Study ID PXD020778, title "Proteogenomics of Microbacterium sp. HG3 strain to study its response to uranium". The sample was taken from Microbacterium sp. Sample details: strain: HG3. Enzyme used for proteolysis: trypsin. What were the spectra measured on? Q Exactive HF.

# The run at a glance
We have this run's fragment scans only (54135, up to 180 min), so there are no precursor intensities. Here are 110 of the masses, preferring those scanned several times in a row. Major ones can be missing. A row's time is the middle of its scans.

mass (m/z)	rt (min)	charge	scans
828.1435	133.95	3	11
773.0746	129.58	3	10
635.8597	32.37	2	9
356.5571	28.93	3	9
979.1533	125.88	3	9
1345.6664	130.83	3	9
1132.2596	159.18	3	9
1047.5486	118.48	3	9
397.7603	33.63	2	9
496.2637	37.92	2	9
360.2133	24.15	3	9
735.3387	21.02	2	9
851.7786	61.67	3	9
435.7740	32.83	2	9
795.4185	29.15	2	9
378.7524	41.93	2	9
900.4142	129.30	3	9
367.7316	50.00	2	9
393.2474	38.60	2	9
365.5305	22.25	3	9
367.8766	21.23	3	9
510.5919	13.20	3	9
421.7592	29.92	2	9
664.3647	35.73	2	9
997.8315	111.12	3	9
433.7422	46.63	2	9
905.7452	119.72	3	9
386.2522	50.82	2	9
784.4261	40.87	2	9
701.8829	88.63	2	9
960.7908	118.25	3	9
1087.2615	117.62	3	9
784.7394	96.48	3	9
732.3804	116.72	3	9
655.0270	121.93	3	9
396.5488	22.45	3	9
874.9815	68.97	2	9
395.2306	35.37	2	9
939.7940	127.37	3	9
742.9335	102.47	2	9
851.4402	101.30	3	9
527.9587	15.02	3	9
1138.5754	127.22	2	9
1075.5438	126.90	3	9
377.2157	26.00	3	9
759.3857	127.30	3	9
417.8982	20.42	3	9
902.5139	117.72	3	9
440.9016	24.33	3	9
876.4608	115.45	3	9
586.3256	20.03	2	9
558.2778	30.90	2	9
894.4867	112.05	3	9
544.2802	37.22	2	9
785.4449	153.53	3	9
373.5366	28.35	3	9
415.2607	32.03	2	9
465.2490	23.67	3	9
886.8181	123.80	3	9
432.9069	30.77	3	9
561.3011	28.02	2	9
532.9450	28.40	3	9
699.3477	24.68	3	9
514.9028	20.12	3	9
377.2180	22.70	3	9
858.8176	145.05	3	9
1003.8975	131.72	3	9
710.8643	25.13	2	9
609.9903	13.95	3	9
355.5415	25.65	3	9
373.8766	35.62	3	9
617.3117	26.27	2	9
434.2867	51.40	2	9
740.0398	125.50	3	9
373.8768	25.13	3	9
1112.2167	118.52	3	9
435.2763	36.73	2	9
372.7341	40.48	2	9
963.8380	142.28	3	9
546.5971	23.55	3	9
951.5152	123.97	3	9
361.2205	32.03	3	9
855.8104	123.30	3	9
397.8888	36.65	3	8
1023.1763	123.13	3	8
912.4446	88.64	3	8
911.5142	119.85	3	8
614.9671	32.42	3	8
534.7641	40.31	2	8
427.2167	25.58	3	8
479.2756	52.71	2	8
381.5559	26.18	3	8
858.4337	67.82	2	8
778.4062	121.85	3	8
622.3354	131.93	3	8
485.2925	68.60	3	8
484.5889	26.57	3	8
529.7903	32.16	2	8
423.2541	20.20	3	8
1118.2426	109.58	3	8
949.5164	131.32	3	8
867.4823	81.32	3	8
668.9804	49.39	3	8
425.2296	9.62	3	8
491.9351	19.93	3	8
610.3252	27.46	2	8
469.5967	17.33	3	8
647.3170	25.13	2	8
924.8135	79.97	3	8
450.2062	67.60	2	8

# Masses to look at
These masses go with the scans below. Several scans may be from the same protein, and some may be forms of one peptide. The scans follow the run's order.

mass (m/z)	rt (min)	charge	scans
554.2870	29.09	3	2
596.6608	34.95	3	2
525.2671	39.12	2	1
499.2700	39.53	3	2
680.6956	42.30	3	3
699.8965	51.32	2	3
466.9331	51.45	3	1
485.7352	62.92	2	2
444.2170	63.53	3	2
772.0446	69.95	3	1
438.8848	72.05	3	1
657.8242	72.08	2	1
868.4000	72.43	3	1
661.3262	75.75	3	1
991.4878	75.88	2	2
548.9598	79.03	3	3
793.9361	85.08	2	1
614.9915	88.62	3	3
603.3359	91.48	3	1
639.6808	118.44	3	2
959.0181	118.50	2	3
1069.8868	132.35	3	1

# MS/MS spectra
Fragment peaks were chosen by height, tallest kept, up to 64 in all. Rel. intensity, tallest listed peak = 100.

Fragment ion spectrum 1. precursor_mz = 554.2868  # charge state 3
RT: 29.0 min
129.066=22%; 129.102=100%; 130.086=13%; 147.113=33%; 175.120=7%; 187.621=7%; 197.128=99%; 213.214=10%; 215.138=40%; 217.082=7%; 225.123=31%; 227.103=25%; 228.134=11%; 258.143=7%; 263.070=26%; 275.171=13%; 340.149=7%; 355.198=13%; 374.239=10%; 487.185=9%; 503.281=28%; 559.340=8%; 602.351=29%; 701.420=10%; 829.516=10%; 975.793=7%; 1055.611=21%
ID: ELDM(ox)TPEKVVEVQK (99%)
From: RNA polymerase sigma factor (NMQ05_08380, A0ACD4BAZ8, Microbacterium maritypicum)
Matched peaks: y1 at 147.113 | y2 at 275.171 | y3 at 374.239 | y3(2+) at 187.621 | y4 at 503.281 | y5 at 602.351 | y6 at 701.420 | y7 at 829.516 | y9 at 1055.611 | y1-H2O at 129.102 | y1-NH3 at 130.086 | y2-NH3 at 258.143 | b2-H2O at 225.123 | b3-H2O at 340.149 | b4-H2O at 487.185 | a2 at 215.138 | PE internal at 227.103 | VQ internal at 228.134 | DM(ox) internal at 263.070 | PEK internal at 355.198

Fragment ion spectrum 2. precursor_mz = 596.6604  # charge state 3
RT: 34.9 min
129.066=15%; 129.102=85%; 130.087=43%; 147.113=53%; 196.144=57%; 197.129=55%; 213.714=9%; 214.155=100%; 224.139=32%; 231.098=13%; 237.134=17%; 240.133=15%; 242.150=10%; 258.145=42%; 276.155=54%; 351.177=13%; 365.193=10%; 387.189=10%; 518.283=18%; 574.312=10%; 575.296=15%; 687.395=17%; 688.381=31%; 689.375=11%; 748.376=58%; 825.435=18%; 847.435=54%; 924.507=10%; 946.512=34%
ID: QIVHNIHVVTELEEK (99%)
From: 4-hydroxy-3-methylbut-2-enyl diphosphate reductase (ispH, A0AAJ5SHI0, Microbacterium maritypicum)
Matched peaks: y1 at 147.113 | y2 at 276.155 | y4 at 518.283 | y6 at 748.376 | y7 at 847.435 | y8 at 946.512 | b2 at 242.150 | y1-H2O at 129.102 | y1-NH3 at 130.087 | y2-H2O at 258.145 | y3-H2O at 387.189 | b2-H2O at 224.139 | b5-H2O at 574.312 | b5-NH3 at 575.296 | b6-H2O at 687.395 | b6-NH3 at 688.381 | b7-NH3 at 825.435 | b8-NH3 at 924.507 | a2 at 214.155 | TE internal at 231.098 | VH internal at 237.134 | VHN internal at 351.177 | HNI internal at 365.193

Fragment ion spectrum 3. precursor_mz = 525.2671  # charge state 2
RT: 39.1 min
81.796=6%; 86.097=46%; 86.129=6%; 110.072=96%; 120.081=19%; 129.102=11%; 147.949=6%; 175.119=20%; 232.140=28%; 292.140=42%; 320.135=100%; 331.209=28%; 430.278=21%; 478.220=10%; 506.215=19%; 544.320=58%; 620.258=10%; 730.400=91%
ID: (pyro)-QAHWNVVGR (99%)
From: DNA starvation/stationary phase protection protein (NMQ05_11965, A0ACD4B2L5, Microbacterium maritypicum)
Matched peaks: y1 at 175.119 | y2 at 232.140 | y3 at 331.209 | y4 at 430.278 | y5 at 544.320 | y6 at 730.400 | b3 at 320.135 | b4 at 506.215 | b5 at 620.258 | a3 at 292.140 | a4 at 478.220 | immonium H at 110.072

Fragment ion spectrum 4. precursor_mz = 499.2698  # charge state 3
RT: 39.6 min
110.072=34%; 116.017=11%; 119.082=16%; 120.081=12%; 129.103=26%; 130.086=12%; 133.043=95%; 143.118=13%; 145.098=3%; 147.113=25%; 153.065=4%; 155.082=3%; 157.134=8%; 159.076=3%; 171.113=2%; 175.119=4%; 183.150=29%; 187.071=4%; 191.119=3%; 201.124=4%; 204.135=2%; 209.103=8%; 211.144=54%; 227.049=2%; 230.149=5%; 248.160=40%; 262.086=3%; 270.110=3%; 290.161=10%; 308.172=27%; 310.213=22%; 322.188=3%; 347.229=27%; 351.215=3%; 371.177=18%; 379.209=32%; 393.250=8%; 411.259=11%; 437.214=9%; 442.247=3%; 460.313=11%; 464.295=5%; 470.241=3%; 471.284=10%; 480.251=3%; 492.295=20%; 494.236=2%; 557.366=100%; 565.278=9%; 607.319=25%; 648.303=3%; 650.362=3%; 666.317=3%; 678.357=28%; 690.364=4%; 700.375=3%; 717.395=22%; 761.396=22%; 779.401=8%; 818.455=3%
ID: GLHAIDATC(cam)PLVTK (99%)
From: 4-hydroxy-3-methylbut-2-enyl diphosphate reductase (ispH, A0AAJ5SHI0, Microbacterium maritypicum)
Matched peaks: y1 at 147.113 | y2 at 248.160 | y3 at 347.229 | y4 at 460.313 | y5 at 557.366 | y6 at 717.395 | b2 at 171.113 | b3 at 308.172 | b4 at 379.209 | b5 at 492.295 | b6 at 607.319 | b7 at 678.357 | b8 at 779.401 | y1-H2O at 129.103 | y1-NH3 at 130.086 | y2-H2O at 230.149 | y6-NH3 at 700.375 | b3-H2O at 290.161 | b8-H2O at 761.396 | a2 at 143.118 | a4 at 351.215 | a5 at 464.295 | a7 at 650.362 | DA-CO internal at 159.076 | PL-CO internal at 183.150 | DA internal at 187.071 | VT internal at 201.124 | HA internal at 209.103 | PL internal at 211.144 | TC(cam) internal at 262.086 | PLV internal at 310.213 | LHA internal at 322.188 | C(cam)PL internal at 371.177 | PLVT internal at 411.259 | HAID internal at 437.214 | C(cam)PLV internal at 470.241 | immonium H at 110.072 | immonium C(cam) at 133.043

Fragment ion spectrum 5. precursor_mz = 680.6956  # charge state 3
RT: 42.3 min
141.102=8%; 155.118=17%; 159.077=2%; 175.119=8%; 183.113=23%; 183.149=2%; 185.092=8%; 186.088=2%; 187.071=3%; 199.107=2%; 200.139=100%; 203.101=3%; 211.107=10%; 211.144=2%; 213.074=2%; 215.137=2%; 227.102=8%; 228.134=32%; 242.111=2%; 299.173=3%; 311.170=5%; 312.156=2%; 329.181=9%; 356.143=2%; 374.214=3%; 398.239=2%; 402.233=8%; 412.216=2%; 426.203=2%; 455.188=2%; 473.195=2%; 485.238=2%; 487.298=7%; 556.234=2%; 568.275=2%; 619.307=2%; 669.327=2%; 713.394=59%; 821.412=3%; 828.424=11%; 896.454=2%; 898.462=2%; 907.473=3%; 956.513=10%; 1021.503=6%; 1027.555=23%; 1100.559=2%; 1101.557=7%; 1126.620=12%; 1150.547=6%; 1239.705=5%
ID: NLTTGEGGALVAKDPELAQR (99%)
Matched peaks: y1 at 175.119 | y3 at 374.214 | y4 at 487.298 | y6 at 713.394 | y7 at 828.424 | y8 at 956.513 | y9 at 1027.555 | y10 at 1126.620 | y11 at 1239.705 | b2 at 228.134 | b3 at 329.181 | y18-NH3(2+) at 898.462 | b2-NH3 at 211.107 | b3-H2O at 311.170 | b3-NH3 at 312.156 | b4-H2O at 412.216 | b10-H2O at 896.454 | a2 at 200.139 | TG internal at 159.077 | TT-H2O internal at 185.092 | GGA internal at 186.088 | GE internal at 187.071 | PE-CO internal at 199.107 | TT internal at 203.101 | LT internal at 215.137 | PE internal at 227.102 | GGAL internal at 299.173

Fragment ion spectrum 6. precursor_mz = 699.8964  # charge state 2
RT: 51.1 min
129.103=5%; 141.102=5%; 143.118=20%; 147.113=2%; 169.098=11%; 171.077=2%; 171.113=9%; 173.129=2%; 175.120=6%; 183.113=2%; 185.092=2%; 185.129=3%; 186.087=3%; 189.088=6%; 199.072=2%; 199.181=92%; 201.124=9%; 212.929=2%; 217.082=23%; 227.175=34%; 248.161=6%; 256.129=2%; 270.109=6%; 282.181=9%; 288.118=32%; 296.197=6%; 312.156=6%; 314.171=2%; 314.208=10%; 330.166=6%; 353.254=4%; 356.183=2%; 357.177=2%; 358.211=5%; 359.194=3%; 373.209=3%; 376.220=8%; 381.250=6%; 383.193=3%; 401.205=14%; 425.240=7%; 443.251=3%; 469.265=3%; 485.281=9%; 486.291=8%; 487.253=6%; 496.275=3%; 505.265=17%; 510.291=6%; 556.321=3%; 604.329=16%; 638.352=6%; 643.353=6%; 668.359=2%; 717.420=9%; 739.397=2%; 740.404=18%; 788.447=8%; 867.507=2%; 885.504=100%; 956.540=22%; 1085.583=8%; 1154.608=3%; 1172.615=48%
ID: LLSEAPALVEQTK (99%)
Matched peaks: y1 at 147.113 | y2 at 248.161 | y3 at 376.220 | y4 at 505.265 | y5 at 604.329 | y6 at 717.420 | y7 at 788.447 | y8 at 885.504 | y9 at 956.540 | y10 at 1085.583 | y11 at 1172.615 | y12(2+) at 643.353 | b2 at 227.175 | b3 at 314.208 | b4 at 443.251 | y1-H2O at 129.103 | y3-H2O at 358.211 | y3-NH3 at 359.194 | y4-H2O at 487.253 | y11-H2O at 1154.608 | b3-H2O at 296.197 | b4-H2O at 425.240 | b5-H2O at 496.275 | a2 at 199.181 | AP-CO internal at 141.102 | AP internal at 169.098 | LS-CO internal at 173.129 | LS-H2O internal at 183.113 | AL internal at 185.129 | SE-CO internal at 189.088 | SE-H2O internal at 199.072 | LS internal at 201.124 | SE internal at 217.082 | SEA-H2O internal at 270.109 | PAL internal at 282.181 | SEA internal at 288.118 | LSE-H2O internal at 312.156 | LSE internal at 330.166 | VEQ internal at 357.177 | PALV internal at 381.250 | LSEA internal at 401.205 | PALVE internal at 510.291 | PALVEQ internal at 638.352

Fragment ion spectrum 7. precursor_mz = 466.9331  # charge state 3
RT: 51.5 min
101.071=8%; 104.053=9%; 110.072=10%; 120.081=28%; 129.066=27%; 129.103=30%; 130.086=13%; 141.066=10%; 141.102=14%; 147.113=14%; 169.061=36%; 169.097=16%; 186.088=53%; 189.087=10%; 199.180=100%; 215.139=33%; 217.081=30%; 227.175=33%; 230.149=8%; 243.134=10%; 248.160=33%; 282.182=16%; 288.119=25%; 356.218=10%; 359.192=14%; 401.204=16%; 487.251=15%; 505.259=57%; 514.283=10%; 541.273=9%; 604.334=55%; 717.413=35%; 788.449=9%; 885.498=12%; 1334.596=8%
Same neutral mass as scan 6, in a different charge state and at about the same time. The peaks in common include scan 6's b2, y1, y2, y4, y5, y6, y7 and y8.
ID: LLSEAPALVEQTK (99%)
Matched peaks: y1 at 147.113 | y2 at 248.160 | y4 at 505.259 | y5 at 604.334 | y6 at 717.413 | y7 at 788.449 | y8 at 885.498 | b2 at 227.175 | b5 at 514.283 | y1-H2O at 129.103 | y1-NH3 at 130.086 | y2-H2O at 230.149 | y3-NH3 at 359.192 | y4-H2O at 487.251 | a2 at 199.180 | AP-CO internal at 141.102 | AP internal at 169.097 | SE-CO internal at 189.087 | SE internal at 217.081 | PAL internal at 282.182 | SEA internal at 288.119 | LSEA internal at 401.204 | immonium Q at 101.071

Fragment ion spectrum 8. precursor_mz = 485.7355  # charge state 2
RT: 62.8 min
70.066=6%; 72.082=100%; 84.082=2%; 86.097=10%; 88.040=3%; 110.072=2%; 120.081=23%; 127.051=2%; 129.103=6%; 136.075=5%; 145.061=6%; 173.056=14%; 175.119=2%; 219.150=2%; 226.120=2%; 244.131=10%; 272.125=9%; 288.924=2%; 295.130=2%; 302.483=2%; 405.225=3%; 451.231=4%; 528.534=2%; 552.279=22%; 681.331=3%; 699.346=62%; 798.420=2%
ID: DGVFTRFE (99%)
Matched peaks: y2 at 295.130 | y3 at 451.231 | y4 at 552.279 | y5 at 699.346 | y6 at 798.420 | b2 at 173.056 | b3 at 272.125 | y5-H2O at 681.331 | a1 at 88.040 | a2 at 145.061 | a3 at 244.131 | FTR internal at 405.225 | immonium V at 72.082 | immonium F at 120.081

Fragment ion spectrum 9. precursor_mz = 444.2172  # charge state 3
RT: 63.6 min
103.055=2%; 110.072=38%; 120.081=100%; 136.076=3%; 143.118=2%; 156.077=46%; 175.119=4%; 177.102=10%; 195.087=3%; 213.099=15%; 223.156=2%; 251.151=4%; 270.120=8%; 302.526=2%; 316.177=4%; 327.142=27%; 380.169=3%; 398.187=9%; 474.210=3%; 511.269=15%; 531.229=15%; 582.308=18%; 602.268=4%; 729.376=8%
ID: HLM(ox)LAFAGFGGGH (99%)
From: Succinate dehydrogenase, cytochrome b556 subunit (sdhC, A0ACD4B9J3, Microbacterium maritypicum)
Matched peaks: y1 at 156.077 | y2 at 213.099 | y3 at 270.120 | y4 at 327.142 | y5 at 474.210 | y6 at 531.229 | y7 at 602.268 | b2 at 251.151 | b3 at 398.187 | b4 at 511.269 | b5 at 582.308 | b6 at 729.376 | y2-H2O at 195.087 | a2 at 223.156 | immonium H at 110.072 | immonium F at 120.081

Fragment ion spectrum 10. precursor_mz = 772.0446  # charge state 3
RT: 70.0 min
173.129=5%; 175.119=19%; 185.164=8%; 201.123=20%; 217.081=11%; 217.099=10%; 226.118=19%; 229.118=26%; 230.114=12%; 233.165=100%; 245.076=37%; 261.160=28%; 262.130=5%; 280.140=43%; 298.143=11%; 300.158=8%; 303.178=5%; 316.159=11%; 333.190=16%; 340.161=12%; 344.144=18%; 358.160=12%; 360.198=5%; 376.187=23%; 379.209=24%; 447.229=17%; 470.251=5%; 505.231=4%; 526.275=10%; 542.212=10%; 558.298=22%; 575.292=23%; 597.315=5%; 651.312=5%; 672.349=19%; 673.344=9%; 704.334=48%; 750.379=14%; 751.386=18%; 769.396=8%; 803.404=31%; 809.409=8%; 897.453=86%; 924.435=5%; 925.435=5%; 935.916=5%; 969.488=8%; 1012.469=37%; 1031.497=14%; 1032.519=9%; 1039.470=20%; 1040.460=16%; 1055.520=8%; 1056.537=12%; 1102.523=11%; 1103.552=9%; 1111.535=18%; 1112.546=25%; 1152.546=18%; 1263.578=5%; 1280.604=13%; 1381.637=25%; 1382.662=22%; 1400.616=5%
ID: VIEHGDVFDVFSAPQNPASQR selected as M+1 (98%)
Matched peaks: y1 at 175.119 | y2 at 303.178 | y5 at 558.298 | y6 at 672.349 | y10 at 1055.520 | b6 at 651.312 | b7 at 750.379 | b8 at 897.453 | b9 at 1012.469 | b10 at 1111.535 | a2 at 185.164 | PQN internal at 340.161 | b7+i at 751.386 | b10+i at 1112.546
Further peaks fit a co-eluting peptide: FLDEVESITQIDDTHTHWK, 3+, precursor 772.04. Ions: b2 at 261.160 | y2 at 333.190 | b3 at 376.187 | y3 at 470.251 | b4 at 505.231 | y6 at 809.409 | y7 at 924.435 | y9 at 1152.546 | y10 at 1280.604

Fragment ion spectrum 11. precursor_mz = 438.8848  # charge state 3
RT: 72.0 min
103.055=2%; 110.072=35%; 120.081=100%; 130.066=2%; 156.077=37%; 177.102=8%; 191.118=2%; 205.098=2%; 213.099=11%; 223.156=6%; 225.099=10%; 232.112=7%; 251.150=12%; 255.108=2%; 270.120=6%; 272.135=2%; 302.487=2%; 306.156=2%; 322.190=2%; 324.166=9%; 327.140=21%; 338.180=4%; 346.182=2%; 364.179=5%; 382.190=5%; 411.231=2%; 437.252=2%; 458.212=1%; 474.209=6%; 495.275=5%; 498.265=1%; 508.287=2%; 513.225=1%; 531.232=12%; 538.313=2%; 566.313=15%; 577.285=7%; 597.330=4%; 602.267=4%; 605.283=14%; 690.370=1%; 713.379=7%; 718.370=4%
Relative to scan 9, the neutral mass is about 16.00 Da lighter. The peaks in common include scan 9's b2, y1, y2, y3, y4, y5, y6 and y7. Shifted by that mass: that scan's b3 to 382.190, b4 to 495.275, b5 to 566.313, b6 to 713.379.
ID: HLMLAFAGFGGGH (99%)
From: Succinate dehydrogenase, cytochrome b556 subunit (sdhC, A0ACD4B9J3, Microbacterium maritypicum)
Matched peaks: y1 at 156.077 | y2 at 213.099 | y3 at 270.120 | y4 at 327.140 | y5 at 474.209 | y6 at 531.232 | y7 at 602.267 | b2 at 251.150 | b3 at 382.190 | b4 at 495.275 | b5 at 566.313 | b6 at 713.379 | b3-H2O at 364.179 | a2 at 223.156 | a5 at 538.313 | GF-CO internal at 177.102 | GF internal at 205.098 | immonium H at 110.072 | immonium F at 120.081
Further peaks fit a co-eluting peptide: DRWFLVSHIAA, 3+, precursor 438.90. Ions: b2 at 272.135 | y4 at 411.231 | b3 at 458.212 | y5 at 498.265 | b4 at 605.283 | b5 at 718.370

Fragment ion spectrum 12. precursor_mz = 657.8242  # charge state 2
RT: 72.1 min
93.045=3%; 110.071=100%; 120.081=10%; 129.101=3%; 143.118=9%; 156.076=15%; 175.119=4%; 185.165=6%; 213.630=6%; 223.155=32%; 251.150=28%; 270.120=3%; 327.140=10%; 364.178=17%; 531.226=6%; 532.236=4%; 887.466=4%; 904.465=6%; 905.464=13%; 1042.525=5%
Same neutral mass as scan 11, at another charge and at about the same time. Recurring here: scan 11's b2, y1, y3, y4 and y6.
ID: HLMLAFAGFGGGH (90%)
From: Succinate dehydrogenase, cytochrome b556 subunit (sdhC, A0ACD4B9J3, Microbacterium maritypicum)
Matched peaks: y1 at 156.076 | y3 at 270.120 | y4 at 327.140 | y6 at 531.226 | b2 at 251.150 | b3-H2O at 364.178 | a2 at 223.155 | immonium H at 110.071 | immonium F at 120.081

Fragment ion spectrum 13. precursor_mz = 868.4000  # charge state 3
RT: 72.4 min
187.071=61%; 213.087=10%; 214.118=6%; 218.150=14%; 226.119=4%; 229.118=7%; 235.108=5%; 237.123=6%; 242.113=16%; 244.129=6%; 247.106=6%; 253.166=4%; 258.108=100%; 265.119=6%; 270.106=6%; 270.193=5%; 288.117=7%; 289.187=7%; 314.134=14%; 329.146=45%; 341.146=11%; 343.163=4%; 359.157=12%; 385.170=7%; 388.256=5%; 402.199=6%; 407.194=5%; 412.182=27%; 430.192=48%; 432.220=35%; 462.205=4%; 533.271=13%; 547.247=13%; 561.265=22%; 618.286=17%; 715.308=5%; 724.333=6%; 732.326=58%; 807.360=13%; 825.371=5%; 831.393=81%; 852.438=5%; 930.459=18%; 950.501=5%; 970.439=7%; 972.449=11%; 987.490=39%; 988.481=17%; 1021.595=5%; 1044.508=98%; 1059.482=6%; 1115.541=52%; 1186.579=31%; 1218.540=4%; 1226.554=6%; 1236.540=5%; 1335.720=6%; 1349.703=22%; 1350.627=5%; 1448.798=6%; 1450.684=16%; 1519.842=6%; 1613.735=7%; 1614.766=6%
ID: DAAATPGSYGVYTYAAGGVVNADQER (90%)
Matched peaks: y3 at 432.220 | y4 at 547.247 | y5 at 618.286 | y6 at 732.326 | y7 at 831.393 | y8 at 930.459 | y9 at 987.490 | y10 at 1044.508 | y11 at 1115.541 | y12 at 1186.579 | y14 at 1450.684 | b2 at 187.071 | b3 at 258.108 | b4 at 329.146 | b5 at 430.192 | y4-H2O(2+) at 265.119 | y7-H2O(2+) at 407.194 | b5-H2O at 412.182 | b11-H2O at 972.449 | a5 at 402.199 | VN internal at 214.118 | AAT-H2O internal at 226.119 | YA internal at 235.108 | PGS internal at 242.113 | AAT internal at 244.129 | TPGS internal at 343.163 | PGSYGV internal at 561.265

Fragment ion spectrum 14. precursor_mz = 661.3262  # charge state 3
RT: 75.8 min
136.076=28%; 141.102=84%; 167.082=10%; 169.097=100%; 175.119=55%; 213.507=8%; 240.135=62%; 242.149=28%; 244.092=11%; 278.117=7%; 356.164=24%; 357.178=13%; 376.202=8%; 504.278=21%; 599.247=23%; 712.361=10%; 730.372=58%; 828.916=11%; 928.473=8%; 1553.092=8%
ID: (pyro)-QMLQDLGREPTPEELSR (90%)
From: RNA polymerase sigma factor (NMQ05_08380, A0ACD4BAZ8, Microbacterium maritypicum)
Matched peaks: y1 at 175.119 | y4 at 504.278 | y6 at 730.372 | y8 at 928.473 | b3 at 356.164 | b5 at 599.247 | y6-H2O at 712.361 | y6-NH3(2+) at 357.178

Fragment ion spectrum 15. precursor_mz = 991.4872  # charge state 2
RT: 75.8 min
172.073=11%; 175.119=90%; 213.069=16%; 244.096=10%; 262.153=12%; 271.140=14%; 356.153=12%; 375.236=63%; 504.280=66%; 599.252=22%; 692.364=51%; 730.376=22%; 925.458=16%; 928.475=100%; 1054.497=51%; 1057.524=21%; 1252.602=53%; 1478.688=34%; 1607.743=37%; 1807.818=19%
The same neutral mass as scan 14, at another charge and at about the same time. The peaks in common include that scan's b5, y1, y4, y6 and y8.
ID: (pyro)-QMLQDLGREPTPEELSR (99%)
From: RNA polymerase sigma factor (NMQ05_08380, A0ACD4BAZ8, Microbacterium maritypicum)
Matched peaks: y1 at 175.119 | y2 at 262.153 | y3 at 375.236 | y4 at 504.280 | y6 at 730.376 | y8 at 928.475 | y9 at 1057.524 | y12(2+) at 692.364 | b5 at 599.252 | b8 at 925.458 | b9 at 1054.497 | b11 at 1252.602 | b13 at 1478.688 | b14 at 1607.743 | QD internal at 244.096

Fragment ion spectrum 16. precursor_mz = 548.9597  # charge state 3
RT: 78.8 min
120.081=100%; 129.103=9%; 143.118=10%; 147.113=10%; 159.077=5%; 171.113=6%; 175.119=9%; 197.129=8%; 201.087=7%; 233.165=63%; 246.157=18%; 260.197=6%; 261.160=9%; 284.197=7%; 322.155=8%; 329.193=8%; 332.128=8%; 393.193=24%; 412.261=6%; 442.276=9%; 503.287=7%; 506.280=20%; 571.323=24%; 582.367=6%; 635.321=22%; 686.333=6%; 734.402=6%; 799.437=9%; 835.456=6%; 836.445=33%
ID: VALLNAAEEVELAM(ox)R (99%)
From: RNA polymerase sigma factor (NMQ05_08380, A0ACD4BAZ8, Microbacterium maritypicum)
Matched peaks: y1 at 175.119 | y2 at 322.155 | y3 at 393.193 | y4 at 506.280 | y5 at 635.321 | b2 at 171.113 | b3 at 284.197 | b6 at 582.367 | y3-CH4SO at 329.193 | y4-CH4SO at 442.276 | y5-CH4SO at 571.323 | y7-CH4SO at 799.437 | a2 at 143.118

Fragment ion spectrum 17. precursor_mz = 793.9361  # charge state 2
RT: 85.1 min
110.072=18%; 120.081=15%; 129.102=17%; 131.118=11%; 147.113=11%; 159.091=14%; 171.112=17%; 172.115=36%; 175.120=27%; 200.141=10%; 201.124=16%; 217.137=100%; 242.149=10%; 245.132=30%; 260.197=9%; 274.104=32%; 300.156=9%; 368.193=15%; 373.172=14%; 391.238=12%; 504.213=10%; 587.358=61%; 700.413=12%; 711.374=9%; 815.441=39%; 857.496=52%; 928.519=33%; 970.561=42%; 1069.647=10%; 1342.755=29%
ID: MISGEVLGNVPVMLK (99%)
Matched peaks: y1 at 147.113 | y2 at 260.197 | y3 at 391.238 | y5 at 587.358 | y8 at 857.496 | y10 at 1069.647 | y13 at 1342.755 | b2 at 245.132 | y1-H2O at 129.102 | a2 at 217.137 | LG internal at 171.112 | IS internal at 201.124 | SGE internal at 274.104 | GNVP internal at 368.193 | SGEV internal at 373.172

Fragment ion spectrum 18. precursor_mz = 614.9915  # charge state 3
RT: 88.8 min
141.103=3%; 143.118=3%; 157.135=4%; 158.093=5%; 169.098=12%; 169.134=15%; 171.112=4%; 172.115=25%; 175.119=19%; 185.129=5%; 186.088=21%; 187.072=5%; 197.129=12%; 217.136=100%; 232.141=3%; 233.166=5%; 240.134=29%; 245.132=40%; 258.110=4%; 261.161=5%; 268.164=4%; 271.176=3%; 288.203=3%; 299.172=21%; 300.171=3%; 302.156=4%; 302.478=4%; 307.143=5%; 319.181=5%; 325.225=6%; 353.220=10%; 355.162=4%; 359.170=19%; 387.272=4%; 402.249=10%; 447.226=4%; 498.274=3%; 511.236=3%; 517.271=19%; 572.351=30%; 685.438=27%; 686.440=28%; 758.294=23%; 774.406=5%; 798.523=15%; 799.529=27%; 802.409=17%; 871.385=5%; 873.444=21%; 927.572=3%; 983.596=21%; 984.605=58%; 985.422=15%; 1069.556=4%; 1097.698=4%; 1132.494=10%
ID: FLAEELAPVAGEVDAVGR (90%)
Matched peaks: y1 at 175.119 | y2 at 232.141 | y4 at 402.249 | y5 at 517.271 | y8 at 802.409 | y9 at 873.444 | y11 at 1069.556 | b2 at 261.161 | b7 at 774.406 | y1-NH3 at 158.093 | a2 at 233.166
Further peaks fit a co-eluting peptide: MLGQLLGQVLR, 2+, precursor 614.37. Ions: b2 at 245.132 | y2 at 288.203 | b3 at 302.156 | y3 at 387.272 | y5 at 572.351 | y6 at 685.438 | y7 at 798.523 | y9 at 983.596

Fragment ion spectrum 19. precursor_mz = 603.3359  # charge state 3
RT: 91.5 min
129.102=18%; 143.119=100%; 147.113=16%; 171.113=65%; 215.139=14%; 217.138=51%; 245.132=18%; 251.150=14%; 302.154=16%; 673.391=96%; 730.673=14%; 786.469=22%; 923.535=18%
ID: VAMLLDELHLPLGTASK (90%)
Matched peaks: y1 at 147.113 | y7 at 673.391 | y8 at 786.469 | y9 at 923.535 | b2 at 171.113 | b3 at 302.154 | y1-H2O at 129.102 | a2 at 143.119 | ML-CO internal at 217.138 | ML internal at 245.132 | LH internal at 251.150

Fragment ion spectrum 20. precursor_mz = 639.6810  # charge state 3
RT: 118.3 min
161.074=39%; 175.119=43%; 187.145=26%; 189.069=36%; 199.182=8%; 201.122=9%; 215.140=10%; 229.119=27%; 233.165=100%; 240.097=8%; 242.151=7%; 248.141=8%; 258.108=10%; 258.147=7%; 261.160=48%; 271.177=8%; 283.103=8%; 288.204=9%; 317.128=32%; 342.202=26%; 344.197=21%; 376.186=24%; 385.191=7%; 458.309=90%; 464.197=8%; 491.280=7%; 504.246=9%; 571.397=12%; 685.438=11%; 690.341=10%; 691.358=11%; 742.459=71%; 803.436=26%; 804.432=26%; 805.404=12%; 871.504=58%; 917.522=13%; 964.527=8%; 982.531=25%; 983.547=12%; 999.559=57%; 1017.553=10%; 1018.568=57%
ID: GMQFLDLIQEGNLGLIR (99%)
From: RNA polymerase sigma factor (NMQ05_08380, A0ACD4BAZ8, Microbacterium maritypicum)
Matched peaks: y1 at 175.119 | y2 at 288.204 | y4 at 458.309 | y5 at 571.397 | y6 at 685.438 | y7 at 742.459 | y8 at 871.504 | y9 at 999.559 | b2 at 189.069 | b3 at 317.128 | b4 at 464.197 | y2-NH3 at 271.177 | y9-NH3 at 982.531 | y9-H2O(2+) at 491.280 | a2 at 161.074 | LD-CO internal at 201.122 | LD internal at 229.119 | FL-CO internal at 233.165 | QE-H2O internal at 240.097 | IQ internal at 242.151 | QE internal at 258.108 | FL internal at 261.160 | LDL internal at 342.202 | FLD internal at 376.186 | QFLD internal at 504.246

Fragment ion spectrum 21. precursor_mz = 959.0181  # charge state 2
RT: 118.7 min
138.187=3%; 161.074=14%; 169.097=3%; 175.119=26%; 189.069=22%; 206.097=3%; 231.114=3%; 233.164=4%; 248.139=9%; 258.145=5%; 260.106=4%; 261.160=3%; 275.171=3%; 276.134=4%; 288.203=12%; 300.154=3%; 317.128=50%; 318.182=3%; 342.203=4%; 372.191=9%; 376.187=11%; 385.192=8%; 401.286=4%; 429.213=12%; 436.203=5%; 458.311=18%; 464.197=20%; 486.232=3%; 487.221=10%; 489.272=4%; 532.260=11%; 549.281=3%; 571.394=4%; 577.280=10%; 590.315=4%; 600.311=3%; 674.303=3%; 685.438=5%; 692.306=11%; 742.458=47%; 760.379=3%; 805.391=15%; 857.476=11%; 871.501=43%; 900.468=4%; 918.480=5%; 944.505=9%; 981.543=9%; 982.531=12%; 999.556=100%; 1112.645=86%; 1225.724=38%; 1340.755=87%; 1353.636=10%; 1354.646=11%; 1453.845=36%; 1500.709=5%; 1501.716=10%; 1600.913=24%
Same neutral mass as scan 20, at another charge and at about the same time. Shared peaks include scan 20's y1, y2, y4, y5, y6, y7, y8 and y9.
ID: GMQFLDLIQEGNLGLIR (99%)
From: RNA polymerase sigma factor (NMQ05_08380, A0ACD4BAZ8, Microbacterium maritypicum)
Matched peaks: y1 at 175.119 | y2 at 288.203 | y3 at 401.286 | y4 at 458.311 | y5 at 571.394 | y6 at 685.438 | y7 at 742.458 | y8 at 871.501 | y9 at 999.556 | y10 at 1112.645 | y11 at 1225.724 | y12 at 1340.755 | y13 at 1453.845 | y14 at 1600.913 | b2 at 189.069 | b3 at 317.128 | b4 at 464.197 | b5 at 577.280 | b6 at 692.306 | b7 at 805.391 | b8 at 918.480 | y9-H2O at 981.543 | y9-NH3 at 982.531 | b6-H2O at 674.303 | b8-H2O at 900.468 | a2 at 161.074 | a4 at 436.203 | FL-CO internal at 233.164 | QF-CO internal at 248.139 | MQ internal at 260.106 | FL internal at 261.160 | QF internal at 276.134 | LDL internal at 342.203 | FLD internal at 376.187 | FLDL internal at 489.272

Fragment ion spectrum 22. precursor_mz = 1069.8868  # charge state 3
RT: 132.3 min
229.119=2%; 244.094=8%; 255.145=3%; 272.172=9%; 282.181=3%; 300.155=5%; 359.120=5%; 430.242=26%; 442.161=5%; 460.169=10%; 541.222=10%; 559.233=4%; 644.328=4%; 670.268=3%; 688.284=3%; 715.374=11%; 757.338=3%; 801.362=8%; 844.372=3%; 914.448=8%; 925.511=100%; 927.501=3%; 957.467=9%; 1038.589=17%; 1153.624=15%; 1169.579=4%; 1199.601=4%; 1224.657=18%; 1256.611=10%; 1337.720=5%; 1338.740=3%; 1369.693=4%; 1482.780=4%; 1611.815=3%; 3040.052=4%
ID: DGADTVELLSGDVRDVDLLADIPLAVDGTPR (99%)
Matched peaks: y2 at 272.172 | y4 at 430.242 | y7 at 715.374 | y9 at 925.511 | y10 at 1038.589 | y11 at 1153.624 | y12 at 1224.657 | y28(2+) at 1482.780 | b3 at 244.094 | b4 at 359.120 | b5 at 460.169 | b6 at 559.233 | b7 at 688.284 | b8 at 801.362 | b9 at 914.448 | y2-NH3 at 255.145 | b5-H2O at 442.161 | b6-H2O at 541.222 | b7-H2O at 670.268 | VE internal at 229.119 | PLA internal at 282.181 | LAD internal at 300.155

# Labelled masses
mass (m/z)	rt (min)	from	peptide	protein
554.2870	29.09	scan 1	ELDM(ox)TPEKVVEVQK	RNA polymerase sigma factor (A0ACD4BAZ8)
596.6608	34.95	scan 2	QIVHNIHVVTELEEK	ispH
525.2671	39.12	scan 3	(pyro)-QAHWNVVGR	DNA starvation/stationary phase protection protein (A0ACD4B2L5)
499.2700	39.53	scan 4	GLHAIDATC(cam)PLVTK	ispH
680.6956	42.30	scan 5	NLTTGEGGALVAKDPELAQR	-
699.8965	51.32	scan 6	LLSEAPALVEQTK	-
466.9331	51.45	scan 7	LLSEAPALVEQTK	-
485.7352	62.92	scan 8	DGVFTRFE	-
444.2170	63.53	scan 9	HLM(ox)LAFAGFGGGH	sdhC
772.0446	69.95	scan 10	VIEHGDVFDVFSAPQNPASQR selected as M+1	-
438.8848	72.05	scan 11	HLMLAFAGFGGGH	sdhC
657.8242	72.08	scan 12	HLMLAFAGFGGGH	sdhC
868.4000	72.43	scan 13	DAAATPGSYGVYTYAAGGVVNADQER	-
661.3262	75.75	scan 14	(pyro)-QMLQDLGREPTPEELSR	RNA polymerase sigma factor (A0ACD4BAZ8)
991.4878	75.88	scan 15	(pyro)-QMLQDLGREPTPEELSR	RNA polymerase sigma factor (A0ACD4BAZ8)
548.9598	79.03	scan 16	VALLNAAEEVELAM(ox)R	RNA polymerase sigma factor (A0ACD4BAZ8)
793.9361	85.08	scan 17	MISGEVLGNVPVMLK	-
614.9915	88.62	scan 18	FLAEELAPVAGEVDAVGR	-
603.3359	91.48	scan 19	VAMLLDELHLPLGTASK	-
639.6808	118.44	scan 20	GMQFLDLIQEGNLGLIR	RNA polymerase sigma factor (A0ACD4BAZ8)
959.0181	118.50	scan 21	GMQFLDLIQEGNLGLIR	RNA polymerase sigma factor (A0ACD4BAZ8)
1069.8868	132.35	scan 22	DGADTVELLSGDVRDVDLLADIPLAVDGTPR	-

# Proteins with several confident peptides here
- Scans 1, 14, 15, 16, 20 and 21: 4 peptides of RNA polymerase sigma factor (NMQ05_08380, A0ACD4BAZ8, Microbacterium maritypicum). These scans cover residues 124-138, 198-214 and 269-299 of its 412 residues.
- Scans 2 and 4: 2 peptides of 4-hydroxy-3-methylbut-2-enyl diphosphate reductase (ispH, A0AAJ5SHI0, Microbacterium maritypicum). These scans cover residues 69-83 and 119-132 of its 359 residues.